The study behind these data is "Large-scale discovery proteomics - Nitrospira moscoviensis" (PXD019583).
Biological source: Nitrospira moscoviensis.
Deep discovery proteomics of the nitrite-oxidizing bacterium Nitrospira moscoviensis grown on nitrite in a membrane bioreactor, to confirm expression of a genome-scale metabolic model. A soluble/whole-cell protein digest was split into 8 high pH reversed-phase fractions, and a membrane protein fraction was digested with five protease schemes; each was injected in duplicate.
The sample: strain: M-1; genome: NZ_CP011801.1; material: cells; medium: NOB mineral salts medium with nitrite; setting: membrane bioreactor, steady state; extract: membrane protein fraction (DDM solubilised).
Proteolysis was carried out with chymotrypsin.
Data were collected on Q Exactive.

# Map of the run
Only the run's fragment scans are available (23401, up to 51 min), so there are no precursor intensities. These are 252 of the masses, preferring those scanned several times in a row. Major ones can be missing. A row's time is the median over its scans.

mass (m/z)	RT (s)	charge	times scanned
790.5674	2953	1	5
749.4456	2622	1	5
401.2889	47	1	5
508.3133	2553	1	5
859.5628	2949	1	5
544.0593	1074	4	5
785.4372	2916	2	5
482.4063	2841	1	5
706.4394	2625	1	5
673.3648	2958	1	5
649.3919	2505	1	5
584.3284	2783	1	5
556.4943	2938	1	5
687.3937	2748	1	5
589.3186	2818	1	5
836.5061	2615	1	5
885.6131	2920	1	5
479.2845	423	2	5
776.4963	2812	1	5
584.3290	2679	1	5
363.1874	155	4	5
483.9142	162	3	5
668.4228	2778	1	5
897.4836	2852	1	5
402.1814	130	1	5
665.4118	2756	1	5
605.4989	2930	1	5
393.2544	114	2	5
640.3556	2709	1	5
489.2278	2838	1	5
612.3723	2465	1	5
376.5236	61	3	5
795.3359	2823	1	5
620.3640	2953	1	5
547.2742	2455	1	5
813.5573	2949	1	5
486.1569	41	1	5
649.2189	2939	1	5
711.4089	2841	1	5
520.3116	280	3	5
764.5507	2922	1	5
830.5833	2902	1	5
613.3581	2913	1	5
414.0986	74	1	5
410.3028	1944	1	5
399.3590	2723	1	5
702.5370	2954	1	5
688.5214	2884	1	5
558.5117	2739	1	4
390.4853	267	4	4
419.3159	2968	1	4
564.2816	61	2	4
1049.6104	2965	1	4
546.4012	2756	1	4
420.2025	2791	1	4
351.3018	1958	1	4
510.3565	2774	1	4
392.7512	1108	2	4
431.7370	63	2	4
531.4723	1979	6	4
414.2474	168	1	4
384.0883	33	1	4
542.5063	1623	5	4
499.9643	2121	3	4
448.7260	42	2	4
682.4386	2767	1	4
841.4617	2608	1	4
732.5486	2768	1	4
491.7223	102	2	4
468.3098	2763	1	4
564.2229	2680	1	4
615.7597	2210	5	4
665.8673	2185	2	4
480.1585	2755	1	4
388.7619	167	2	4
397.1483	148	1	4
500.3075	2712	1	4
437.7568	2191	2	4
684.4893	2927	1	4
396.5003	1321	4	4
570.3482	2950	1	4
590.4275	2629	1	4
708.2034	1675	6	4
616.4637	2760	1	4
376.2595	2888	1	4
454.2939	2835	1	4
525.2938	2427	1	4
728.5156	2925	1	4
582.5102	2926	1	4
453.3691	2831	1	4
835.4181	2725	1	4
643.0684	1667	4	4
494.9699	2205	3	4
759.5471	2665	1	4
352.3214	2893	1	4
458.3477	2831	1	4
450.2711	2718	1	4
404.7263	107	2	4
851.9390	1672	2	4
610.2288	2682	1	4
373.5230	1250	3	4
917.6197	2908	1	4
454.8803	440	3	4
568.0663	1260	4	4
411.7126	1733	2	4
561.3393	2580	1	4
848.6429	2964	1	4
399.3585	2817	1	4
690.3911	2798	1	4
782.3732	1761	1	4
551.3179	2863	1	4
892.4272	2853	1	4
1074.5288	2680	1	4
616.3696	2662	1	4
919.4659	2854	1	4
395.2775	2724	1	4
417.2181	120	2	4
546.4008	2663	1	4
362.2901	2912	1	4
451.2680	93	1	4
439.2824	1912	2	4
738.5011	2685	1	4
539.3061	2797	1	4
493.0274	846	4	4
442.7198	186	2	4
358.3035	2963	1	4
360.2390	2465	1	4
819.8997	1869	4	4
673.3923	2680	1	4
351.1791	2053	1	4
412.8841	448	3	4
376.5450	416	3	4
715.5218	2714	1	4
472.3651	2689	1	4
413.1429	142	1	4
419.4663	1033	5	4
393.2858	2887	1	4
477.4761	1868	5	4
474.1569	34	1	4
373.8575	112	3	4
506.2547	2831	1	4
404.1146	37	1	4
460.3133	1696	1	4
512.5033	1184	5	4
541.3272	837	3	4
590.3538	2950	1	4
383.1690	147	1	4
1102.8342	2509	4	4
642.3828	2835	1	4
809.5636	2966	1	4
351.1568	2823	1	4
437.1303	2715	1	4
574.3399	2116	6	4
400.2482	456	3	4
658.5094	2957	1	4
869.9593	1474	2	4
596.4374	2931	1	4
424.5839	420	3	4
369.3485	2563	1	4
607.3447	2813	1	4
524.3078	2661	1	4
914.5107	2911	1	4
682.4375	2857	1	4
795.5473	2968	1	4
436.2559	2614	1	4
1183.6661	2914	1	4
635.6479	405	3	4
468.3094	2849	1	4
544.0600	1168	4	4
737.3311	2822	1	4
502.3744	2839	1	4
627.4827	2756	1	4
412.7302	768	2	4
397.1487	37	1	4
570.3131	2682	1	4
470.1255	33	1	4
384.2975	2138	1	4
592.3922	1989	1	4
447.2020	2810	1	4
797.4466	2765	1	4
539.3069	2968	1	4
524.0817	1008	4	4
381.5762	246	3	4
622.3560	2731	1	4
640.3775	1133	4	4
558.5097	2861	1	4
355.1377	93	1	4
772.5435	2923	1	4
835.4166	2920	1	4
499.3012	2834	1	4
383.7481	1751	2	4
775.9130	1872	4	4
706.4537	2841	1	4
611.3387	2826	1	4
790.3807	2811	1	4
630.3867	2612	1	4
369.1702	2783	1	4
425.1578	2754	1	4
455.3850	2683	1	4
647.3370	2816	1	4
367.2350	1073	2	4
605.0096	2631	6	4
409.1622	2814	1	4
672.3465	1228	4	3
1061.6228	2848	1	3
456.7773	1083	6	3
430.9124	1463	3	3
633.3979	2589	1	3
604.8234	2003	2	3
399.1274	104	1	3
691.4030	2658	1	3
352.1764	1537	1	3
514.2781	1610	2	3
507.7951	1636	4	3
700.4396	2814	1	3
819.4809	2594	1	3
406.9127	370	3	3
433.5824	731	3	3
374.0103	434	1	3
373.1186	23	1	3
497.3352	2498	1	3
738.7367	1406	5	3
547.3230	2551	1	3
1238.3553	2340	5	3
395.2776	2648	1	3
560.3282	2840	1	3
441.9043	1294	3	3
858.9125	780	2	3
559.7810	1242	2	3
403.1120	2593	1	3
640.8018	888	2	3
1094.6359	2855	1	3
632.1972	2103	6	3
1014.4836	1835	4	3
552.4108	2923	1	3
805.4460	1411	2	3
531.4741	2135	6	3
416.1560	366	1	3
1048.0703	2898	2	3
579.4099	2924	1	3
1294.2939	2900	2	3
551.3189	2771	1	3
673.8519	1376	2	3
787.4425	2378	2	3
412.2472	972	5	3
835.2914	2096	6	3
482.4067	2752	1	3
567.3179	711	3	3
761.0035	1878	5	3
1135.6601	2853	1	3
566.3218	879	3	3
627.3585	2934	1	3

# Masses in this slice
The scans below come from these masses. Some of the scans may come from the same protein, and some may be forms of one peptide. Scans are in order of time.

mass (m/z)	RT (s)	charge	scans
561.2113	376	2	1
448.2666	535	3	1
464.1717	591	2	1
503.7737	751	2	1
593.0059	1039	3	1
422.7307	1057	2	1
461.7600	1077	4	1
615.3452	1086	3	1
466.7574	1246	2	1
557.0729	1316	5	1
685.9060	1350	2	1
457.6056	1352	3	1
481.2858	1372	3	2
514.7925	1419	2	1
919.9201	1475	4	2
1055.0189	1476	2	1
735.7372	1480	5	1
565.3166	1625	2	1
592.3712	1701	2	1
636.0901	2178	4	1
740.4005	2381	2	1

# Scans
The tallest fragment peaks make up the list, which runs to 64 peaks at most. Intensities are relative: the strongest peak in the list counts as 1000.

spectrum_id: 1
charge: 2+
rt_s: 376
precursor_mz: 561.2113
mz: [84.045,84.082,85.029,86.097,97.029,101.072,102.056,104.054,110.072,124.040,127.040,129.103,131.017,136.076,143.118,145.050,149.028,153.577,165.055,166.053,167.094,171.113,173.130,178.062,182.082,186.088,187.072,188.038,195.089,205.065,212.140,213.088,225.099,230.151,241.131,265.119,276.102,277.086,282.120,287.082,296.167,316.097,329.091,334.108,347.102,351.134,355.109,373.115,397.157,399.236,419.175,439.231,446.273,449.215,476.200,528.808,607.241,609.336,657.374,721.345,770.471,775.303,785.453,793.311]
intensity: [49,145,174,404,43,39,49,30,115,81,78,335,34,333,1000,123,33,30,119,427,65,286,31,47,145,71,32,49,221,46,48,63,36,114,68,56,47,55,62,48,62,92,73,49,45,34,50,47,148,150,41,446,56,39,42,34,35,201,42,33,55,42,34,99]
Best hit: GHSHGMEGM(+15.99)Y (prob. 0.95)
Protein: Chaperonin GroEL (groEL, A0A0K2G9S5)
Assignments: 84.045 = Imm-E-H2O, 102.056 = Imm-E, 104.054 = Imm-M, 110.072 = Imm-H, 136.076 = Imm-Y, 167.094 = a2, 182.082 = y1, 195.089 = b2, 265.119 = y2-CH4SO, 282.120 = b3, 397.157 = b8++, 419.175 = b4, 476.200 = b5, 607.241 = b6, 775.303 = b8-H2O, 793.311 = b8

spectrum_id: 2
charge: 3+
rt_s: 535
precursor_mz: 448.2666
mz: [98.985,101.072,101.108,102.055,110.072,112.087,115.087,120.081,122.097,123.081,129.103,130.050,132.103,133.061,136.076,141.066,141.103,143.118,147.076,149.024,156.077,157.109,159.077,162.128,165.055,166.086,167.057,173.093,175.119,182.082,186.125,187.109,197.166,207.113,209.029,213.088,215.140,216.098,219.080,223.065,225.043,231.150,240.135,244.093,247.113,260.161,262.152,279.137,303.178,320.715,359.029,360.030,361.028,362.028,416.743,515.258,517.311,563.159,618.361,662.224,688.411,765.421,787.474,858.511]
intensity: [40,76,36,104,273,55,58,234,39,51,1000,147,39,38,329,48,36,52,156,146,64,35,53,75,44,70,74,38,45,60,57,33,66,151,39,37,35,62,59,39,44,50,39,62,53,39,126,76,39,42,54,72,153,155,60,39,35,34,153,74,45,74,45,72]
Best hit: unidentified

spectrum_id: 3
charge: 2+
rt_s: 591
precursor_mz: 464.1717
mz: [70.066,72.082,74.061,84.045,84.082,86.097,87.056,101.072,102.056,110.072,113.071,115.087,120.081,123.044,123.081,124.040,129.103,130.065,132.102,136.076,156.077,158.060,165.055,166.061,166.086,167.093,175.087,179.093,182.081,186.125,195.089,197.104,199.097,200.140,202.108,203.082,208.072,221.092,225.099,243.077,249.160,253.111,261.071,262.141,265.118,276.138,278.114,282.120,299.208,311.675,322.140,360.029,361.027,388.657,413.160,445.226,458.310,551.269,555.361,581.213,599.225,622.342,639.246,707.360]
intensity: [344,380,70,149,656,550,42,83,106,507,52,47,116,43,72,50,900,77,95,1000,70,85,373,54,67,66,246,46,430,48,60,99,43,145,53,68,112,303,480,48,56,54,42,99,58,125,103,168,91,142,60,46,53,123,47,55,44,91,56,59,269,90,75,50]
Relative to scan 1, this peptide measures about 194.08 Da lighter. The peaks in common include scan 1's y1. Moved by the same mass: that scan's b4 to 225.099 (b2 here), b5 to 282.120 (b3 here), b6 to 413.160 (b4 here), b8 to 599.225 (b6 here).
Best hit: SHGMEGM(+15.99)Y (prob. 0.99)
Protein: Chaperonin GroEL (groEL, A0A0K2G9S5)
Assignments: 84.045 = Imm-E-H2O, 102.056 = Imm-E, 110.072 = Imm-H, 136.076 = Imm-Y, 182.081 = y1, 197.104 = a2, 225.099 = b2, 265.118 = y2-CH4SO, 282.120 = b3, 322.140 = y3-CH4SO, 413.160 = b4, 581.213 = b6-H2O, 599.225 = b6, 639.246 = y6-CH4SO

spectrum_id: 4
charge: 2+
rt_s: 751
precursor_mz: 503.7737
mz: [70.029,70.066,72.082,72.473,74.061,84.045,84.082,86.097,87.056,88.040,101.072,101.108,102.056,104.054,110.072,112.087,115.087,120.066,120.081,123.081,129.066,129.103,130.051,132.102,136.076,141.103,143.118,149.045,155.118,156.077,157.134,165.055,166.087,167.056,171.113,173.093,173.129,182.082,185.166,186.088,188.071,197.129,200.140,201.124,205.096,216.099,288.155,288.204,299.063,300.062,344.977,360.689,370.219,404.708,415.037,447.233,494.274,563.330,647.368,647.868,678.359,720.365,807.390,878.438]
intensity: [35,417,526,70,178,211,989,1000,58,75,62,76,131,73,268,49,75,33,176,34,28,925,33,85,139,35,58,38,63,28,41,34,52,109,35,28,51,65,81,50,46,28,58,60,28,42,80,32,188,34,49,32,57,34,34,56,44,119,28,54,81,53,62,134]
Best hit: KAEDLGRAF (prob. 0.85)
Protein: Biotin carboxylase (accC, A0A0K2GCB2)
Assignments: 84.045 = Imm-E-H2O, 84.082 = Imm-K-NH3, 86.097 = Imm-L/I, 88.040 = Imm-D, 101.108 = a1, 102.056 = Imm-E, 112.087 = Imm-R-NH3, 120.081 = Imm-F, 166.087 = y1, 200.140 = b2, 563.330 = y5, 678.359 = y6, 878.438 = y8

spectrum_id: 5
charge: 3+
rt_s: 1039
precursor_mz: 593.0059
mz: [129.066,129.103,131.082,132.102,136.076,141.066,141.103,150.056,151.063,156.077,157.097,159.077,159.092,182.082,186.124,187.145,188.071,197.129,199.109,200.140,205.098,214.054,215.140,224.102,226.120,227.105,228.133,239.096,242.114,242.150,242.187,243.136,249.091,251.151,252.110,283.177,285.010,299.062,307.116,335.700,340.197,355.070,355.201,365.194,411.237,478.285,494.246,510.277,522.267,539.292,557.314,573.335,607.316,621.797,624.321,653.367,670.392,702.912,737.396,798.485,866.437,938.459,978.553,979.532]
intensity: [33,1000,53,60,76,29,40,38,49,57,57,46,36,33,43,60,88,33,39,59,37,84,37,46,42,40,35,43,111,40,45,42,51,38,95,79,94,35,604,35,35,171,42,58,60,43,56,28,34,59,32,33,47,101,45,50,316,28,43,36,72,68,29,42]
Best hit: GTTIHNIELKPGKGAQL (prob. 0.99)
Protein: Large ribosomal subunit protein uL2 (rplB, A0A0K2GAK5)
Assignments: 131.082 = a2, 132.102 = y1, 141.066 = b2-H2O, 159.077 = b2, 242.114 = b3-H2O, 242.150 = y2-H2O, 243.136 = y2-NH3, 283.177 = int(KPG), 335.700 = y7++, 340.197 = int(PGKG), 355.201 = b4-H2O, 365.194 = int(IHN), 411.237 = int(PGKGA), 510.277 = b5, 573.335 = y6, 624.321 = b6, 653.367 = y7-NH3, 670.392 = y7, 702.912 = y13++, 737.396 = b7, 798.485 = y8, 866.437 = b8, 979.532 = b9

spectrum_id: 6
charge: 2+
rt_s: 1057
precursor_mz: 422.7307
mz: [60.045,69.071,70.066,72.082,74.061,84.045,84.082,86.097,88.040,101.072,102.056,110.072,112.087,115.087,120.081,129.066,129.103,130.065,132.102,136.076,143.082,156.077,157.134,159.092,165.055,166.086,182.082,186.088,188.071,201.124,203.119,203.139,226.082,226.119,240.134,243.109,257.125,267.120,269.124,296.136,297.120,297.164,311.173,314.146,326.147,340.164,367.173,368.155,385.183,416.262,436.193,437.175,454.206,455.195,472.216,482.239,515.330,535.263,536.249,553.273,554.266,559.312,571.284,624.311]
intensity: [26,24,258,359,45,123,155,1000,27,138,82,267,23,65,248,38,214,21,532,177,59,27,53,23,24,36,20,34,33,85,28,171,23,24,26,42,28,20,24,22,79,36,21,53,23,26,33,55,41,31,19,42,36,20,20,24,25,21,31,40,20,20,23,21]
Best hit: QNAASVAAL (prob. 0.99)
Protein: Chaperonin GroEL (groEL, A0A0K2G9S5)
Assignments: 60.045 = Imm-S, 72.082 = Imm-V, 84.045 = Imm-Q-NH3, 86.097 = Imm-L/I, 101.072 = a1, 115.087 = int(AA-CO), 132.102 = y1, 143.082 = int(AA), 186.088 = int(NA), 203.139 = y2, 226.082 = b2-NH3, 243.109 = b2, 257.125 = int(NAA), 296.136 = b3-H2O, 297.120 = b3-NH3, 314.146 = b3, 367.173 = b4-H2O, 368.155 = b4-NH3, 385.183 = b4, 454.206 = b5-H2O, 472.216 = b5, 553.273 = b6-H2O, 571.284 = b6, 624.311 = b7-H2O

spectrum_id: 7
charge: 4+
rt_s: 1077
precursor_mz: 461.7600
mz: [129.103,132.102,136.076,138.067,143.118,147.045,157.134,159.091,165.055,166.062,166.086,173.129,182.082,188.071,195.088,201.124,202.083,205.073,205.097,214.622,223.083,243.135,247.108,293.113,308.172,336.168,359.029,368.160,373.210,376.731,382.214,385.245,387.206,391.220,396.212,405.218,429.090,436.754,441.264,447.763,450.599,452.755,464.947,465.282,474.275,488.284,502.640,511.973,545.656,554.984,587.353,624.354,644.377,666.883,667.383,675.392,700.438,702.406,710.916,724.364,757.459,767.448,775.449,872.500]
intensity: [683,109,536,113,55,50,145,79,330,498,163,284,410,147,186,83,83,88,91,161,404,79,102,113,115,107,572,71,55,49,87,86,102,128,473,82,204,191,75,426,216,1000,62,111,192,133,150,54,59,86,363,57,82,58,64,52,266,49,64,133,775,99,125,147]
Best hit: RRDKAGIPARVEAIEY (prob. 0.90)
Protein: Large ribosomal subunit protein uL2 (rplB, A0A0K2GAK5)
Assignments: 136.076 = Imm-Y, 182.082 = y1, 214.622 = b3++, 293.113 = y2-H2O, 447.763 = b8++, 450.599 = b12+++, 474.275 = b13+++, 511.973 = b14+++, 554.984 = b15+++, 666.883 = b12-NH3++, 667.383 = b12-NH3++ isotope, 675.392 = b12++, 702.406 = b13-NH3++, 710.916 = b13++, 767.448 = b14++

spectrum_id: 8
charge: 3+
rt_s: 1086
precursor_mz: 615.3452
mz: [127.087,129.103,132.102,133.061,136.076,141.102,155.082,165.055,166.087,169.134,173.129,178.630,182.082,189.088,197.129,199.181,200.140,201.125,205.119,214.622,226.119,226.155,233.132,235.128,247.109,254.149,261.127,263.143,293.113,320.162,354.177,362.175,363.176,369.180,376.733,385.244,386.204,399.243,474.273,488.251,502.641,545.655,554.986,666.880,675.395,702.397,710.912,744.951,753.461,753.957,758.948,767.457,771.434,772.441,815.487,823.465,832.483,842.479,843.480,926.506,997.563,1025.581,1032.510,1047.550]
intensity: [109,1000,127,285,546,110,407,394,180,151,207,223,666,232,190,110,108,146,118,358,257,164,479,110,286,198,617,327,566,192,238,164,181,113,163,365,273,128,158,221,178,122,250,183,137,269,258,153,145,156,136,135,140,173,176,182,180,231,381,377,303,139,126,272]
Same neutral mass as scan 7, in a different charge state and at about the same time. The peaks in common include scan 7's b3++, b12++, b13++, b14++ and y1.
Best hit: RRDKAGIPARVEAIEY (prob. 0.90)
Protein: Large ribosomal subunit protein uL2 (rplB, A0A0K2GAK5)
Assignments: 136.076 = Imm-Y, 182.082 = y1, 214.622 = b3++, 293.113 = y2-H2O, 399.243 = b7++, 666.880 = b12-NH3++, 675.395 = b12++, 702.397 = b13-NH3++, 710.912 = b13++, 758.948 = b14-NH3++, 767.457 = b14++, 823.465 = b15-NH3++, 1047.550 = y9

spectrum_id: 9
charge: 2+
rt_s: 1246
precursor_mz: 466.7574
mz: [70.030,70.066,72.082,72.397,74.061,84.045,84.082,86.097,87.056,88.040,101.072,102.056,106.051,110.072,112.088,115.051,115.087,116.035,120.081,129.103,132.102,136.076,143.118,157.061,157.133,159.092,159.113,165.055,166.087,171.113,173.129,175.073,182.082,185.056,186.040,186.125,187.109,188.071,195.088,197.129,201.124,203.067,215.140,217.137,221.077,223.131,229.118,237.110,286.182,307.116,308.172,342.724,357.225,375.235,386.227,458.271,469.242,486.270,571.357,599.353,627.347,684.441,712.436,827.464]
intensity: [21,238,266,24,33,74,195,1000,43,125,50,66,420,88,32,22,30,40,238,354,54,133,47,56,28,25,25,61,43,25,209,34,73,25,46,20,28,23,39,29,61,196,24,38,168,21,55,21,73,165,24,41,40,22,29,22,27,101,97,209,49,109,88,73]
Best hit: SIRELLDS (prob. 0.99)
Protein: Putative Peptidase S49, signal peptide peptidase SppA (NITMOv2_0360, A0A0K2G741)
Assignments: 84.045 = Imm-E-H2O, 86.097 = Imm-L/I, 88.040 = y1-H2O, 102.056 = Imm-E, 106.051 = y1, 112.088 = Imm-R-NH3, 173.129 = a2, 201.124 = b2, 203.067 = y2-H2O, 221.077 = y2, 229.118 = int(LD), 357.225 = b3, 458.271 = a4, 469.242 = b4-NH3, 486.270 = b4, 571.357 = a5, 599.353 = b5, 684.441 = a6, 712.436 = b6, 827.464 = b7

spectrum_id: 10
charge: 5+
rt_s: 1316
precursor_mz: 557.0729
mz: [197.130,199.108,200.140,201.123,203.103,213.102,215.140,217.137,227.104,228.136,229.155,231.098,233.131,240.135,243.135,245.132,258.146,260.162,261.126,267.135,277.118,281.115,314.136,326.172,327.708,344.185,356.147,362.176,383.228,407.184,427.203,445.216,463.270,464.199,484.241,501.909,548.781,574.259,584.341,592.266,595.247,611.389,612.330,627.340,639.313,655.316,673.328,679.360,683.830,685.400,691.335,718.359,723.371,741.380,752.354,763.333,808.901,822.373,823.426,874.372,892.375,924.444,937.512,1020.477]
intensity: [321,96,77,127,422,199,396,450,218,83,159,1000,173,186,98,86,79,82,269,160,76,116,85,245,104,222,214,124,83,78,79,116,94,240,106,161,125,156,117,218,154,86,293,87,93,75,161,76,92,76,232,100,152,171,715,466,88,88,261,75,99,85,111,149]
Best hit: M(+15.99)LTTEVMITEIPEEKKEPAMGGHGH (prob. 0.99)
Protein: Chaperonin GroEL (groEL, A0A0K2G9S5)
Assignments: 197.130 = b2-CH4SO, 213.102 = y2, 233.131 = a2, 261.126 = b2, 326.172 = int(ITE-H2O), 344.185 = int(ITE), 356.147 = int(PEE), 362.176 = b3, 407.184 = y4, 445.216 = b4-H2O, 464.199 = y5, 484.241 = int(PEEK), 501.909 = y14+++, 574.259 = b5-H2O, 592.266 = b5, 595.247 = y6, 627.340 = b6-CH4SO, 639.313 = y12++, 673.328 = b6-H2O, 691.335 = b6, 741.380 = int(PEEKKE), 752.354 = y14++, 763.333 = y8, 808.901 = y15++, 822.373 = b7, 874.372 = y9-H2O, 892.375 = y9, 1020.477 = y10

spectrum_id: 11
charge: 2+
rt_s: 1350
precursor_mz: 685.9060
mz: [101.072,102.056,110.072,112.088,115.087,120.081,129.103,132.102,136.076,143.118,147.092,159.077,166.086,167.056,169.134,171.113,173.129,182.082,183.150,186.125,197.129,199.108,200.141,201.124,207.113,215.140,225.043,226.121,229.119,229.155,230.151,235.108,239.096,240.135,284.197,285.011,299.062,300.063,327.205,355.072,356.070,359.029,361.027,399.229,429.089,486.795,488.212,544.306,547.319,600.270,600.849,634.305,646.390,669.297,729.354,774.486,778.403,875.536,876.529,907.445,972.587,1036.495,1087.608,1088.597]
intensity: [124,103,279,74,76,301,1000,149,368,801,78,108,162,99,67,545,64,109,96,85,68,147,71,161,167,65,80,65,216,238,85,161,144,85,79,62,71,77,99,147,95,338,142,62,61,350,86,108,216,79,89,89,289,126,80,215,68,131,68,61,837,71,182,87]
Best hit: GIIDPTKVSRTAL (prob. 0.99)
Protein: Chaperonin GroEL (groEL, A0A0K2G9S5)
Assignments: 112.088 = Imm-R-NH3, 132.102 = y1, 143.118 = a2, 171.113 = b2, 284.197 = b3, 327.205 = int(PTK), 399.229 = b4, 486.795 = y9++, 544.306 = y10++, 547.319 = y5, 600.849 = y11++, 646.390 = y6, 774.486 = y7, 875.536 = y8, 972.587 = y9, 1087.608 = y10

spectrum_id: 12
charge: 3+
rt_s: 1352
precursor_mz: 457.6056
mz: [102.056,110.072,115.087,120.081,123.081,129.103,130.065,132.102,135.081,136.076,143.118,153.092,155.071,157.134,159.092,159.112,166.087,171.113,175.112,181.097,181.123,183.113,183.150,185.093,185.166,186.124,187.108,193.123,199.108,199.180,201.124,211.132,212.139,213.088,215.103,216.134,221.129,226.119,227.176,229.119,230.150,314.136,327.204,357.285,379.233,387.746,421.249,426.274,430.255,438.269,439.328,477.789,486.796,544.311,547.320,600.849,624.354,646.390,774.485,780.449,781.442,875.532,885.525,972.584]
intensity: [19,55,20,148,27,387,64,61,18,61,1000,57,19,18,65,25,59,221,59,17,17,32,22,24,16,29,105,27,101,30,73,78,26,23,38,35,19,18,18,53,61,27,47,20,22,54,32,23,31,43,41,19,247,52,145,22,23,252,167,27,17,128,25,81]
Same neutral mass as scan 11, in a different charge state and at about the same time. The peaks in common include scan 11's y5, y6, y7, y8, y9, y9++, y10++ and y11++.
Best hit: GIIDPTKVSRTAL (prob. 0.99)
Protein: Chaperonin GroEL (groEL, A0A0K2G9S5)
Assignments: 132.102 = y1, 143.118 = a2, 159.112 = int(VS-CO), 171.113 = b2, 181.097 = int(PT-H2O), 185.093 = int(DP-CO), 187.108 = int(VS), 199.108 = int(PT), 199.180 = int(II-CO), 201.124 = int(ID-CO), 212.139 = int(TK-H2O), 213.088 = int(DP), 227.176 = int(II), 229.119 = int(ID), 230.150 = int(TK), 314.136 = int(DPT), 327.204 = int(PTK), 379.233 = y7-NH3++, 387.746 = y7++, 426.274 = int(PTKV), 438.269 = y8++, 477.789 = y9-H2O++, 486.796 = y9++, 544.311 = y10++, 547.320 = y5, 600.849 = y11++, 646.390 = y6, 774.485 = y7, 875.532 = y8, 972.584 = y9

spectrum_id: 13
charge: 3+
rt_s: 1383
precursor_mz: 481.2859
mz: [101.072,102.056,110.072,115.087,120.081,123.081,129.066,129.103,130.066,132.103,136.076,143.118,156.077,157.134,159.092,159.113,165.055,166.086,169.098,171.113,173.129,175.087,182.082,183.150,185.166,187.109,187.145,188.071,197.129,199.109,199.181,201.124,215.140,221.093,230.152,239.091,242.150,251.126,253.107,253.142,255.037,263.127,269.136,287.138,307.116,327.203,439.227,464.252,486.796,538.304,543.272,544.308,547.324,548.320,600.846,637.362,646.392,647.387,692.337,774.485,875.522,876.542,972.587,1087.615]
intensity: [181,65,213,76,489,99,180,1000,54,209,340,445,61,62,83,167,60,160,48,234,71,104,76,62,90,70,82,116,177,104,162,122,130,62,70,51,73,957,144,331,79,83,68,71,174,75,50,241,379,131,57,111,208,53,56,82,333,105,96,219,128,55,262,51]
Against scan 11, this peptide measures about 71.04 Da heavier. Recurring here: that scan's y6, y7, y8, y9, y9++, y10, y10++ and y11++. Moved by the same mass: scan 11's b2 to 242.150 (b3 here).
Best hit: AGIIDPTKVSRTAL (prob. 0.99)
Protein: Chaperonin GroEL (groEL, A0A0K2G9S5)
Assignments: 101.072 = a2, 129.066 = b2, 132.103 = y1, 242.150 = b3, 327.203 = int(PTK), 486.796 = y9++, 544.308 = y10++, 547.324 = y5, 600.846 = y11++, 646.392 = y6, 774.485 = y7, 875.522 = y8, 972.587 = y9, 1087.615 = y10

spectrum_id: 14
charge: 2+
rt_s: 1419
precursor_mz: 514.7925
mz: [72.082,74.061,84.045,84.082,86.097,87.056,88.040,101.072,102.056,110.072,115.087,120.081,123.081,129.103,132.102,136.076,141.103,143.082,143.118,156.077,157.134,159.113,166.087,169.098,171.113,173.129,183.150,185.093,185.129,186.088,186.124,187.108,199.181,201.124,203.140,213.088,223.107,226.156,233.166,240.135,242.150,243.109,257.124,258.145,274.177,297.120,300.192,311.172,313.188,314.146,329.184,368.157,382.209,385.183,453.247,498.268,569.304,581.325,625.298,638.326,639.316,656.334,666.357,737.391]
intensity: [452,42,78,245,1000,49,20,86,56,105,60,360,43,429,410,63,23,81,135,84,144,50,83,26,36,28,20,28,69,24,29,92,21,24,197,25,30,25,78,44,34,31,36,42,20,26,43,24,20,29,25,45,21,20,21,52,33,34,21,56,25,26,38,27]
Against scan 6, this peptide measures about 184.12 Da heavier. The peaks in common include that scan's y1 and y2. Moved by the same mass: scan 6's b3 to 498.268 (b5 here), b4 to 569.304 (b6 here), b5 to 656.334 (b7 here).
Best hit: ALQNAASVAAL (prob. 0.99)
Protein: Chaperonin GroEL (groEL, A0A0K2G9S5)
Assignments: 72.082 = Imm-V, 84.045 = Imm-Q-NH3, 86.097 = Imm-L/I, 87.056 = Imm-N, 101.072 = Imm-Q, 115.087 = int(AA-CO), 132.102 = y1, 143.082 = int(AA), 143.118 = int(VA-CO), 157.134 = a2, 159.113 = int(SV-CO), 169.098 = int(SV-H2O), 171.113 = int(VA), 185.129 = b2, 186.088 = int(NA), 187.108 = int(SV), 203.140 = y2, 240.135 = int(ASV-H2O), 242.150 = int(LQ), 243.109 = int(QN), 257.124 = int(NAA), 258.145 = int(ASV), 274.177 = y3, 313.188 = b3, 314.146 = int(QNA), 329.184 = int(AASV), 385.183 = int(QNAA), 498.268 = b5, 569.304 = b6, 638.326 = b7-H2O, 639.316 = b7-NH3, 656.334 = b7, 737.391 = b8-H2O

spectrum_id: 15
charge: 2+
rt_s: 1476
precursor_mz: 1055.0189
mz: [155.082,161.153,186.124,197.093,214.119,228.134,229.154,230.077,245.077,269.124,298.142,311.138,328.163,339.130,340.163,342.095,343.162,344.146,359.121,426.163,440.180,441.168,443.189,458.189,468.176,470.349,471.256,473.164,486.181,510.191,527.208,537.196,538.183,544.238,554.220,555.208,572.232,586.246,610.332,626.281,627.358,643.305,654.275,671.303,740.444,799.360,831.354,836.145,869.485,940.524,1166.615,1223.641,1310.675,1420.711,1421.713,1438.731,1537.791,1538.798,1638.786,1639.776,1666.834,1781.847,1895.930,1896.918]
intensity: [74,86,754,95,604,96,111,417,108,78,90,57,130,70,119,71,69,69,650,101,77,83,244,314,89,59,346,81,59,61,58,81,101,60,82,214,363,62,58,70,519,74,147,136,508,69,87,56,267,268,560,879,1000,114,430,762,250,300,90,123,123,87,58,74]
Best hit: NVNDEVQSGPEAEIRPGNAL (prob. 0.99)
Protein: Large ribosomal subunit protein uL2 (rplB, A0A0K2GAK5)
Assignments: 155.082 = int(GP), 186.124 = a2, 197.093 = b2-NH3, 214.119 = b2, 228.134 = int(VQ), 230.077 = int(ND), 245.077 = int(DE), 269.124 = int(PGN), 298.142 = int(PEA), 311.138 = b3-NH3, 328.163 = b3, 340.163 = int(PGNA), 344.146 = int(DEV), 359.121 = int(NDE), 426.163 = b4-NH3, 443.189 = b4, 458.189 = int(VNDE), 471.256 = y5, 544.238 = a5, 554.220 = b5-H2O, 555.208 = b5-NH3, 572.232 = b5, 610.332 = y6-NH3, 627.358 = y6, 643.305 = a6, 654.275 = b6-NH3, 671.303 = b6, 740.444 = y7, 799.360 = b7, 869.485 = y8, 940.524 = y9, 1166.615 = y11, 1223.641 = y12, 1310.675 = y13, 1420.711 = y14-H2O, 1421.713 = y14-NH3, 1438.731 = y14, 1537.791 = y15, 1538.798 = y15 isotope, 1638.786 = b15, 1639.776 = b15 isotope, 1666.834 = y16, 1895.930 = y18, 1896.918 = y18 isotope

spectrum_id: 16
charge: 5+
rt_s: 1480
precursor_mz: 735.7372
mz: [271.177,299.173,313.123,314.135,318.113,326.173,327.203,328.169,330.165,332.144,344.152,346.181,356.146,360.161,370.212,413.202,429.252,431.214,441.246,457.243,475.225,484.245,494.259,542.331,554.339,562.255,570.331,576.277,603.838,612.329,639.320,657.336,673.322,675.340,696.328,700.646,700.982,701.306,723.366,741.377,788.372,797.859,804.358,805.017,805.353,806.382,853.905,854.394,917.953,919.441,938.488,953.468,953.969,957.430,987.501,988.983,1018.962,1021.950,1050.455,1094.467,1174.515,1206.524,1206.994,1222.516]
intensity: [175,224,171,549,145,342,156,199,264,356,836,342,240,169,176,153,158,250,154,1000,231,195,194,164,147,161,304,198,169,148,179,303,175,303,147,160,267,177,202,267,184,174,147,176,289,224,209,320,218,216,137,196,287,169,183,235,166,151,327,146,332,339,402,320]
Best hit: MLTTEVMITEIPEEKKEPAM(+15.99)GGHGHSHGMEGMY at M+1 (prob. 0.30); MLTTEVMITEIPEEKKEPAMGGHGHSHGM(+15.99)EGMY at M+1 (prob. 0.20); MLTTEVMITEIPEEKKEPAMGGHGHSHGMEGM(+15.99)Y at M+1 (prob. 0.05)
Localization is not certain.
Protein: Chaperonin GroEL (groEL, A0A0K2G9S5), if the peptide is right
Assignments (first sequence): 313.123 = y2, 328.169 = b3-H2O, 346.181 = b3, 576.277 = b5, 657.336 = b6-H2O, 675.340 = b6, 788.372 = b7-H2O, 806.382 = b7, 1174.515 = y22-CH4SO++, 1206.524 = y22++

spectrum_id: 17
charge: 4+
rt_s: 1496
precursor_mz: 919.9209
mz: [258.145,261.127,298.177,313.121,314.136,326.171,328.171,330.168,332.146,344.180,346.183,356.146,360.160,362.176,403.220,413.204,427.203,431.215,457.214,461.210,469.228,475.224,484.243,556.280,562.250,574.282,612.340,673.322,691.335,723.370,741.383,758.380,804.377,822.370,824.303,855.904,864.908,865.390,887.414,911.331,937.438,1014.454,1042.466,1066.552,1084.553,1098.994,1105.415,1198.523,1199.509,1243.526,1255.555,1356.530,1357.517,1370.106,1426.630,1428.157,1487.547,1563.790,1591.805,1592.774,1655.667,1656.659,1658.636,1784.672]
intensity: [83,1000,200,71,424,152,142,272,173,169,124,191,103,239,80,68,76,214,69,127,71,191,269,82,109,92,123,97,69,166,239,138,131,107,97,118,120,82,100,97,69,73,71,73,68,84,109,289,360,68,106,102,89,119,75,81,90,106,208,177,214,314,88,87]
Best hit: M(+15.99)LTTEVMITEIPEEKKEPAMGGHGHSHGMEGMY at M+3 (prob. 0.90)
Protein: Chaperonin GroEL (groEL, A0A0K2G9S5)
Assignments: 261.127 = b2, 298.177 = b3-CH4SO, 313.121 = y2, 314.136 = int(TTE-H2O), 326.171 = int(ITE-H2O), 332.146 = int(TTE), 344.180 = int(ITE), 356.146 = int(PEE), 360.160 = int(EVM), 362.176 = b3, 431.215 = int(TTEV), 469.228 = int(EIPE), 475.224 = int(MITE), 673.322 = b6-H2O, 691.335 = b6, 804.377 = b7-H2O, 822.370 = b7, 824.303 = y7, 911.331 = y8, 1105.415 = y10, 1198.523 = y22++, 1356.530 = y13, 1370.106 = y25++, 1426.630 = y26++, 1487.547 = y14, 1655.667 = y16, 1656.659 = y16 isotope, 1784.672 = y17

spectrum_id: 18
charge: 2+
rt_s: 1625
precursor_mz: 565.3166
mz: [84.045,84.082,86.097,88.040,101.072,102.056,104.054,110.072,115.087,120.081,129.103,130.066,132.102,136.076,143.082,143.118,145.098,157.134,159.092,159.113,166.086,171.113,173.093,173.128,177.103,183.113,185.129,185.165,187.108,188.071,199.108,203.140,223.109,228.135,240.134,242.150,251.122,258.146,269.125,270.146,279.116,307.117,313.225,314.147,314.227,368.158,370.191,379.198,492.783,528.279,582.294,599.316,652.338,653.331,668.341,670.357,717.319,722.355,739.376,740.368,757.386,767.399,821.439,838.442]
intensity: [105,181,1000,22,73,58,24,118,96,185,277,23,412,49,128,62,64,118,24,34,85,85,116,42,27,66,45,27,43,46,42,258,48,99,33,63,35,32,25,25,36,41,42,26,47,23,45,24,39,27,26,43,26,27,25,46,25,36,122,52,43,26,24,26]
Relative to scan 14, the neutral mass is about 101.05 Da heavier. Shared peaks include that scan's y1 and y2. Shifted by that mass: that scan's b5 to 599.316 (b6 here), b6 to 670.357 (b7 here), b7 to 757.386 (b8 here).
Best hit: TALQNAASVAAL (prob. 0.99)
Protein: Chaperonin GroEL (groEL, A0A0K2G9S5)
Assignments: 84.045 = Imm-Q-NH3, 86.097 = Imm-L/I, 101.072 = Imm-Q, 115.087 = int(AA-CO), 132.102 = y1, 143.082 = int(AA), 143.118 = int(VA-CO), 145.098 = a2, 159.113 = int(SV-CO), 171.113 = int(VA), 173.093 = b2, 185.129 = y2-H2O, 187.108 = int(SV), 203.140 = y2, 240.134 = int(ASV-H2O), 242.150 = int(LQ), 258.146 = int(ASV), 314.147 = int(QNA), 528.279 = b5, 582.294 = b6-NH3, 599.316 = b6, 652.338 = b7-H2O, 653.331 = b7-NH3, 670.357 = b7, 739.376 = b8-H2O, 757.386 = b8, 838.442 = b9-H2O

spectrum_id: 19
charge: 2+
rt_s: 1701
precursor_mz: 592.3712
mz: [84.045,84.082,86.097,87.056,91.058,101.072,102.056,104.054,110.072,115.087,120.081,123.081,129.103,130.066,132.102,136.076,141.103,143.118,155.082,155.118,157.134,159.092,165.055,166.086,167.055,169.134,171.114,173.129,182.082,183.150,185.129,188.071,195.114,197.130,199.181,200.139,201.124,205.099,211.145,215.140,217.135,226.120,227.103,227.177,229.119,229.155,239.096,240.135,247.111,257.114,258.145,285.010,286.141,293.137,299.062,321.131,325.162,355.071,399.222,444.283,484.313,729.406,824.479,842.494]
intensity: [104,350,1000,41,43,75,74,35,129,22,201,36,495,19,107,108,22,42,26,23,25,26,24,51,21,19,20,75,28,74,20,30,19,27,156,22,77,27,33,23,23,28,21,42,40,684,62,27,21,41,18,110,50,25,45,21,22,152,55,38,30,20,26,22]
Best hit: IIDGIKTTIPL (prob. 0.35)
Protein: Biotin carboxylase (accC, A0A0K2GCB2), if the peptide is right
Assignments: 84.082 = Imm-K-NH3, 86.097 = Imm-L/I, 132.102 = y1, 199.181 = a2, 211.145 = y2-H2O, 227.177 = b2, 229.155 = y2, 286.141 = int(IDG), 399.222 = b4, 444.283 = int(IKTT), 824.479 = b8-H2O, 842.494 = b8

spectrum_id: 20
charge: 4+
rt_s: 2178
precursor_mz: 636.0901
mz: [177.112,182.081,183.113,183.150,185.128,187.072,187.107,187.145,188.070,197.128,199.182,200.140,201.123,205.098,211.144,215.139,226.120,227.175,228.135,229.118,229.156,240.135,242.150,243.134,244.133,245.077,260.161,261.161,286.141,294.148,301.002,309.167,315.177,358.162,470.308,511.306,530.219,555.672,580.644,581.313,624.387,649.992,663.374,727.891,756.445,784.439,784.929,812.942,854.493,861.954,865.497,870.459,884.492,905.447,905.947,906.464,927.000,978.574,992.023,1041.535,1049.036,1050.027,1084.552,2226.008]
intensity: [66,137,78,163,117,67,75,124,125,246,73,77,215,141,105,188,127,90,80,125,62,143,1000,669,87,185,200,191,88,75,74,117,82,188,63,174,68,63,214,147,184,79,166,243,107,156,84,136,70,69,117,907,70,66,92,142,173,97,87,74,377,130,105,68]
Best hit: TGRQAKEARLVDELGDLEDAIQL at M+1 (prob. 0.90)
Protein: Putative Peptidase S49, signal peptide peptidase SppA (NITMOv2_0360, A0A0K2G741)
Assignments: 242.150 = y2-H2O, 243.134 = y2-NH3, 260.161 = y2, 286.141 = int(LGD), 315.177 = b3, 358.162 = int(DEL), 580.644 = b16+++, 663.374 = b12++, 727.891 = b13++, 784.439 = b14++, 812.942 = b15++, 861.954 = b16-NH3++, 870.459 = b16++, 927.000 = b17++, 1049.036 = b19++, 1084.552 = b20++

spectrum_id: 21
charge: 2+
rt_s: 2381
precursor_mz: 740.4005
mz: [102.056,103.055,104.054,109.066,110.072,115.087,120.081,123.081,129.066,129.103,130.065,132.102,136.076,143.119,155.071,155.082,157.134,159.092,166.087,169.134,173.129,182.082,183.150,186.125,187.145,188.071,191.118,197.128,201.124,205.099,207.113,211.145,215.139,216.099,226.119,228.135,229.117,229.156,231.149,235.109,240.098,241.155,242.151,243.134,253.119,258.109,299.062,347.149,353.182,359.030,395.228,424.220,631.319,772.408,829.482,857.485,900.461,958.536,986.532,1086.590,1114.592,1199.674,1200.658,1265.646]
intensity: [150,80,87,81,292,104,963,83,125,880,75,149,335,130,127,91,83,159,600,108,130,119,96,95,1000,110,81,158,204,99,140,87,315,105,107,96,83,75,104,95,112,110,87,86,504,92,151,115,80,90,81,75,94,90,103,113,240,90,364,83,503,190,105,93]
Best hit: TIMERLLEQISF (prob. 0.98)
Protein: ATP-dependent protease ATPase subunit HslU (hslU, A0A0K2G716)
Assignments: 102.056 = Imm-E, 104.054 = Imm-M, 120.081 = Imm-F, 166.087 = y1, 173.129 = int(IS-CO), 187.145 = a2, 197.128 = b2-H2O, 201.124 = int(IS), 215.139 = b2, 235.109 = y2-H2O, 240.098 = int(EQ-H2O), 242.151 = int(QI), 243.134 = int(LE), 253.119 = y2, 258.109 = int(EQ), 631.319 = b5, 857.485 = b7, 958.536 = a8, 986.532 = b8, 1086.590 = a9, 1114.592 = b9, 1265.646 = y10

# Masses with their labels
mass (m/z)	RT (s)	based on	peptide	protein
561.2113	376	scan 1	GHSHGMEGM(+15.99)Y	groEL
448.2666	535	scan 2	unassigned	-
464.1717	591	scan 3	SHGMEGM(+15.99)Y	groEL
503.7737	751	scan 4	KAEDLGRAF	accC
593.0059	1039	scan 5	GTTIHNIELKPGKGAQL	rplB
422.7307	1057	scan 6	QNAASVAAL	groEL
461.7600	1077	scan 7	RRDKAGIPARVEAIEY	rplB
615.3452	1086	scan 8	RRDKAGIPARVEAIEY	rplB
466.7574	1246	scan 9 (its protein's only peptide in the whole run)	SIRELLDS	Putative Peptidase S49, signal peptide peptidase SppA (A0A0K2G741) (rests on one peptide)
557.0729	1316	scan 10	M(+15.99)LTTEVMITEIPEEKKEPAMGGHGH	groEL
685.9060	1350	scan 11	GIIDPTKVSRTAL	groEL
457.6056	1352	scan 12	GIIDPTKVSRTAL	groEL
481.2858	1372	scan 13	AGIIDPTKVSRTAL	groEL
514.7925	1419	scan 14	ALQNAASVAAL	groEL
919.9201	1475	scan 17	M(+15.99)LTTEVMITEIPEEKKEPAMGGHGHSHGMEGMY at M+3	groEL
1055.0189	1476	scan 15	NVNDEVQSGPEAEIRPGNAL	rplB
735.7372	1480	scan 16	MLTTEVMITEIPEEKKEPAM(+15.99)GGHGHSHGMEGMY at M+1 (only a guess)	groEL, if the peptide is right
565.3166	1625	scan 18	TALQNAASVAAL	groEL
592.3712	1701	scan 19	IIDGIKTTIPL (only a guess)	accC, if the peptide is right
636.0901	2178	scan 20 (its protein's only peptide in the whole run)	TGRQAKEARLVDELGDLEDAIQL at M+1	Putative Peptidase S49, signal peptide peptidase SppA (A0A0K2G741) (rests on one peptide)
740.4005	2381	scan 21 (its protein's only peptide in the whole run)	TIMERLLEQISF	hslU (rests on one peptide)

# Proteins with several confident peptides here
- Scans 1, 3, 6, 10, 11, 12, 13, 14, 17 and 18: 9 peptides of Chaperonin GroEL (groEL, A0A0K2G9S5). These scans cover residues 490-545 of its 545 residues. Scan 16 may belong here too.
- Scans 5, 7, 8 and 15: 3 peptides of Large ribosomal subunit protein uL2 (rplB, A0A0K2GAK5). These scans cover residues 68-83, 111-130 and 138-154 of its 280 residues.
- Scans 9 and 20: 2 peptides of Putative Peptidase S49, signal peptide peptidase SppA (NITMOv2_0360, A0A0K2G741). These scans cover residues 227-249 and 270-277 of its 300 residues.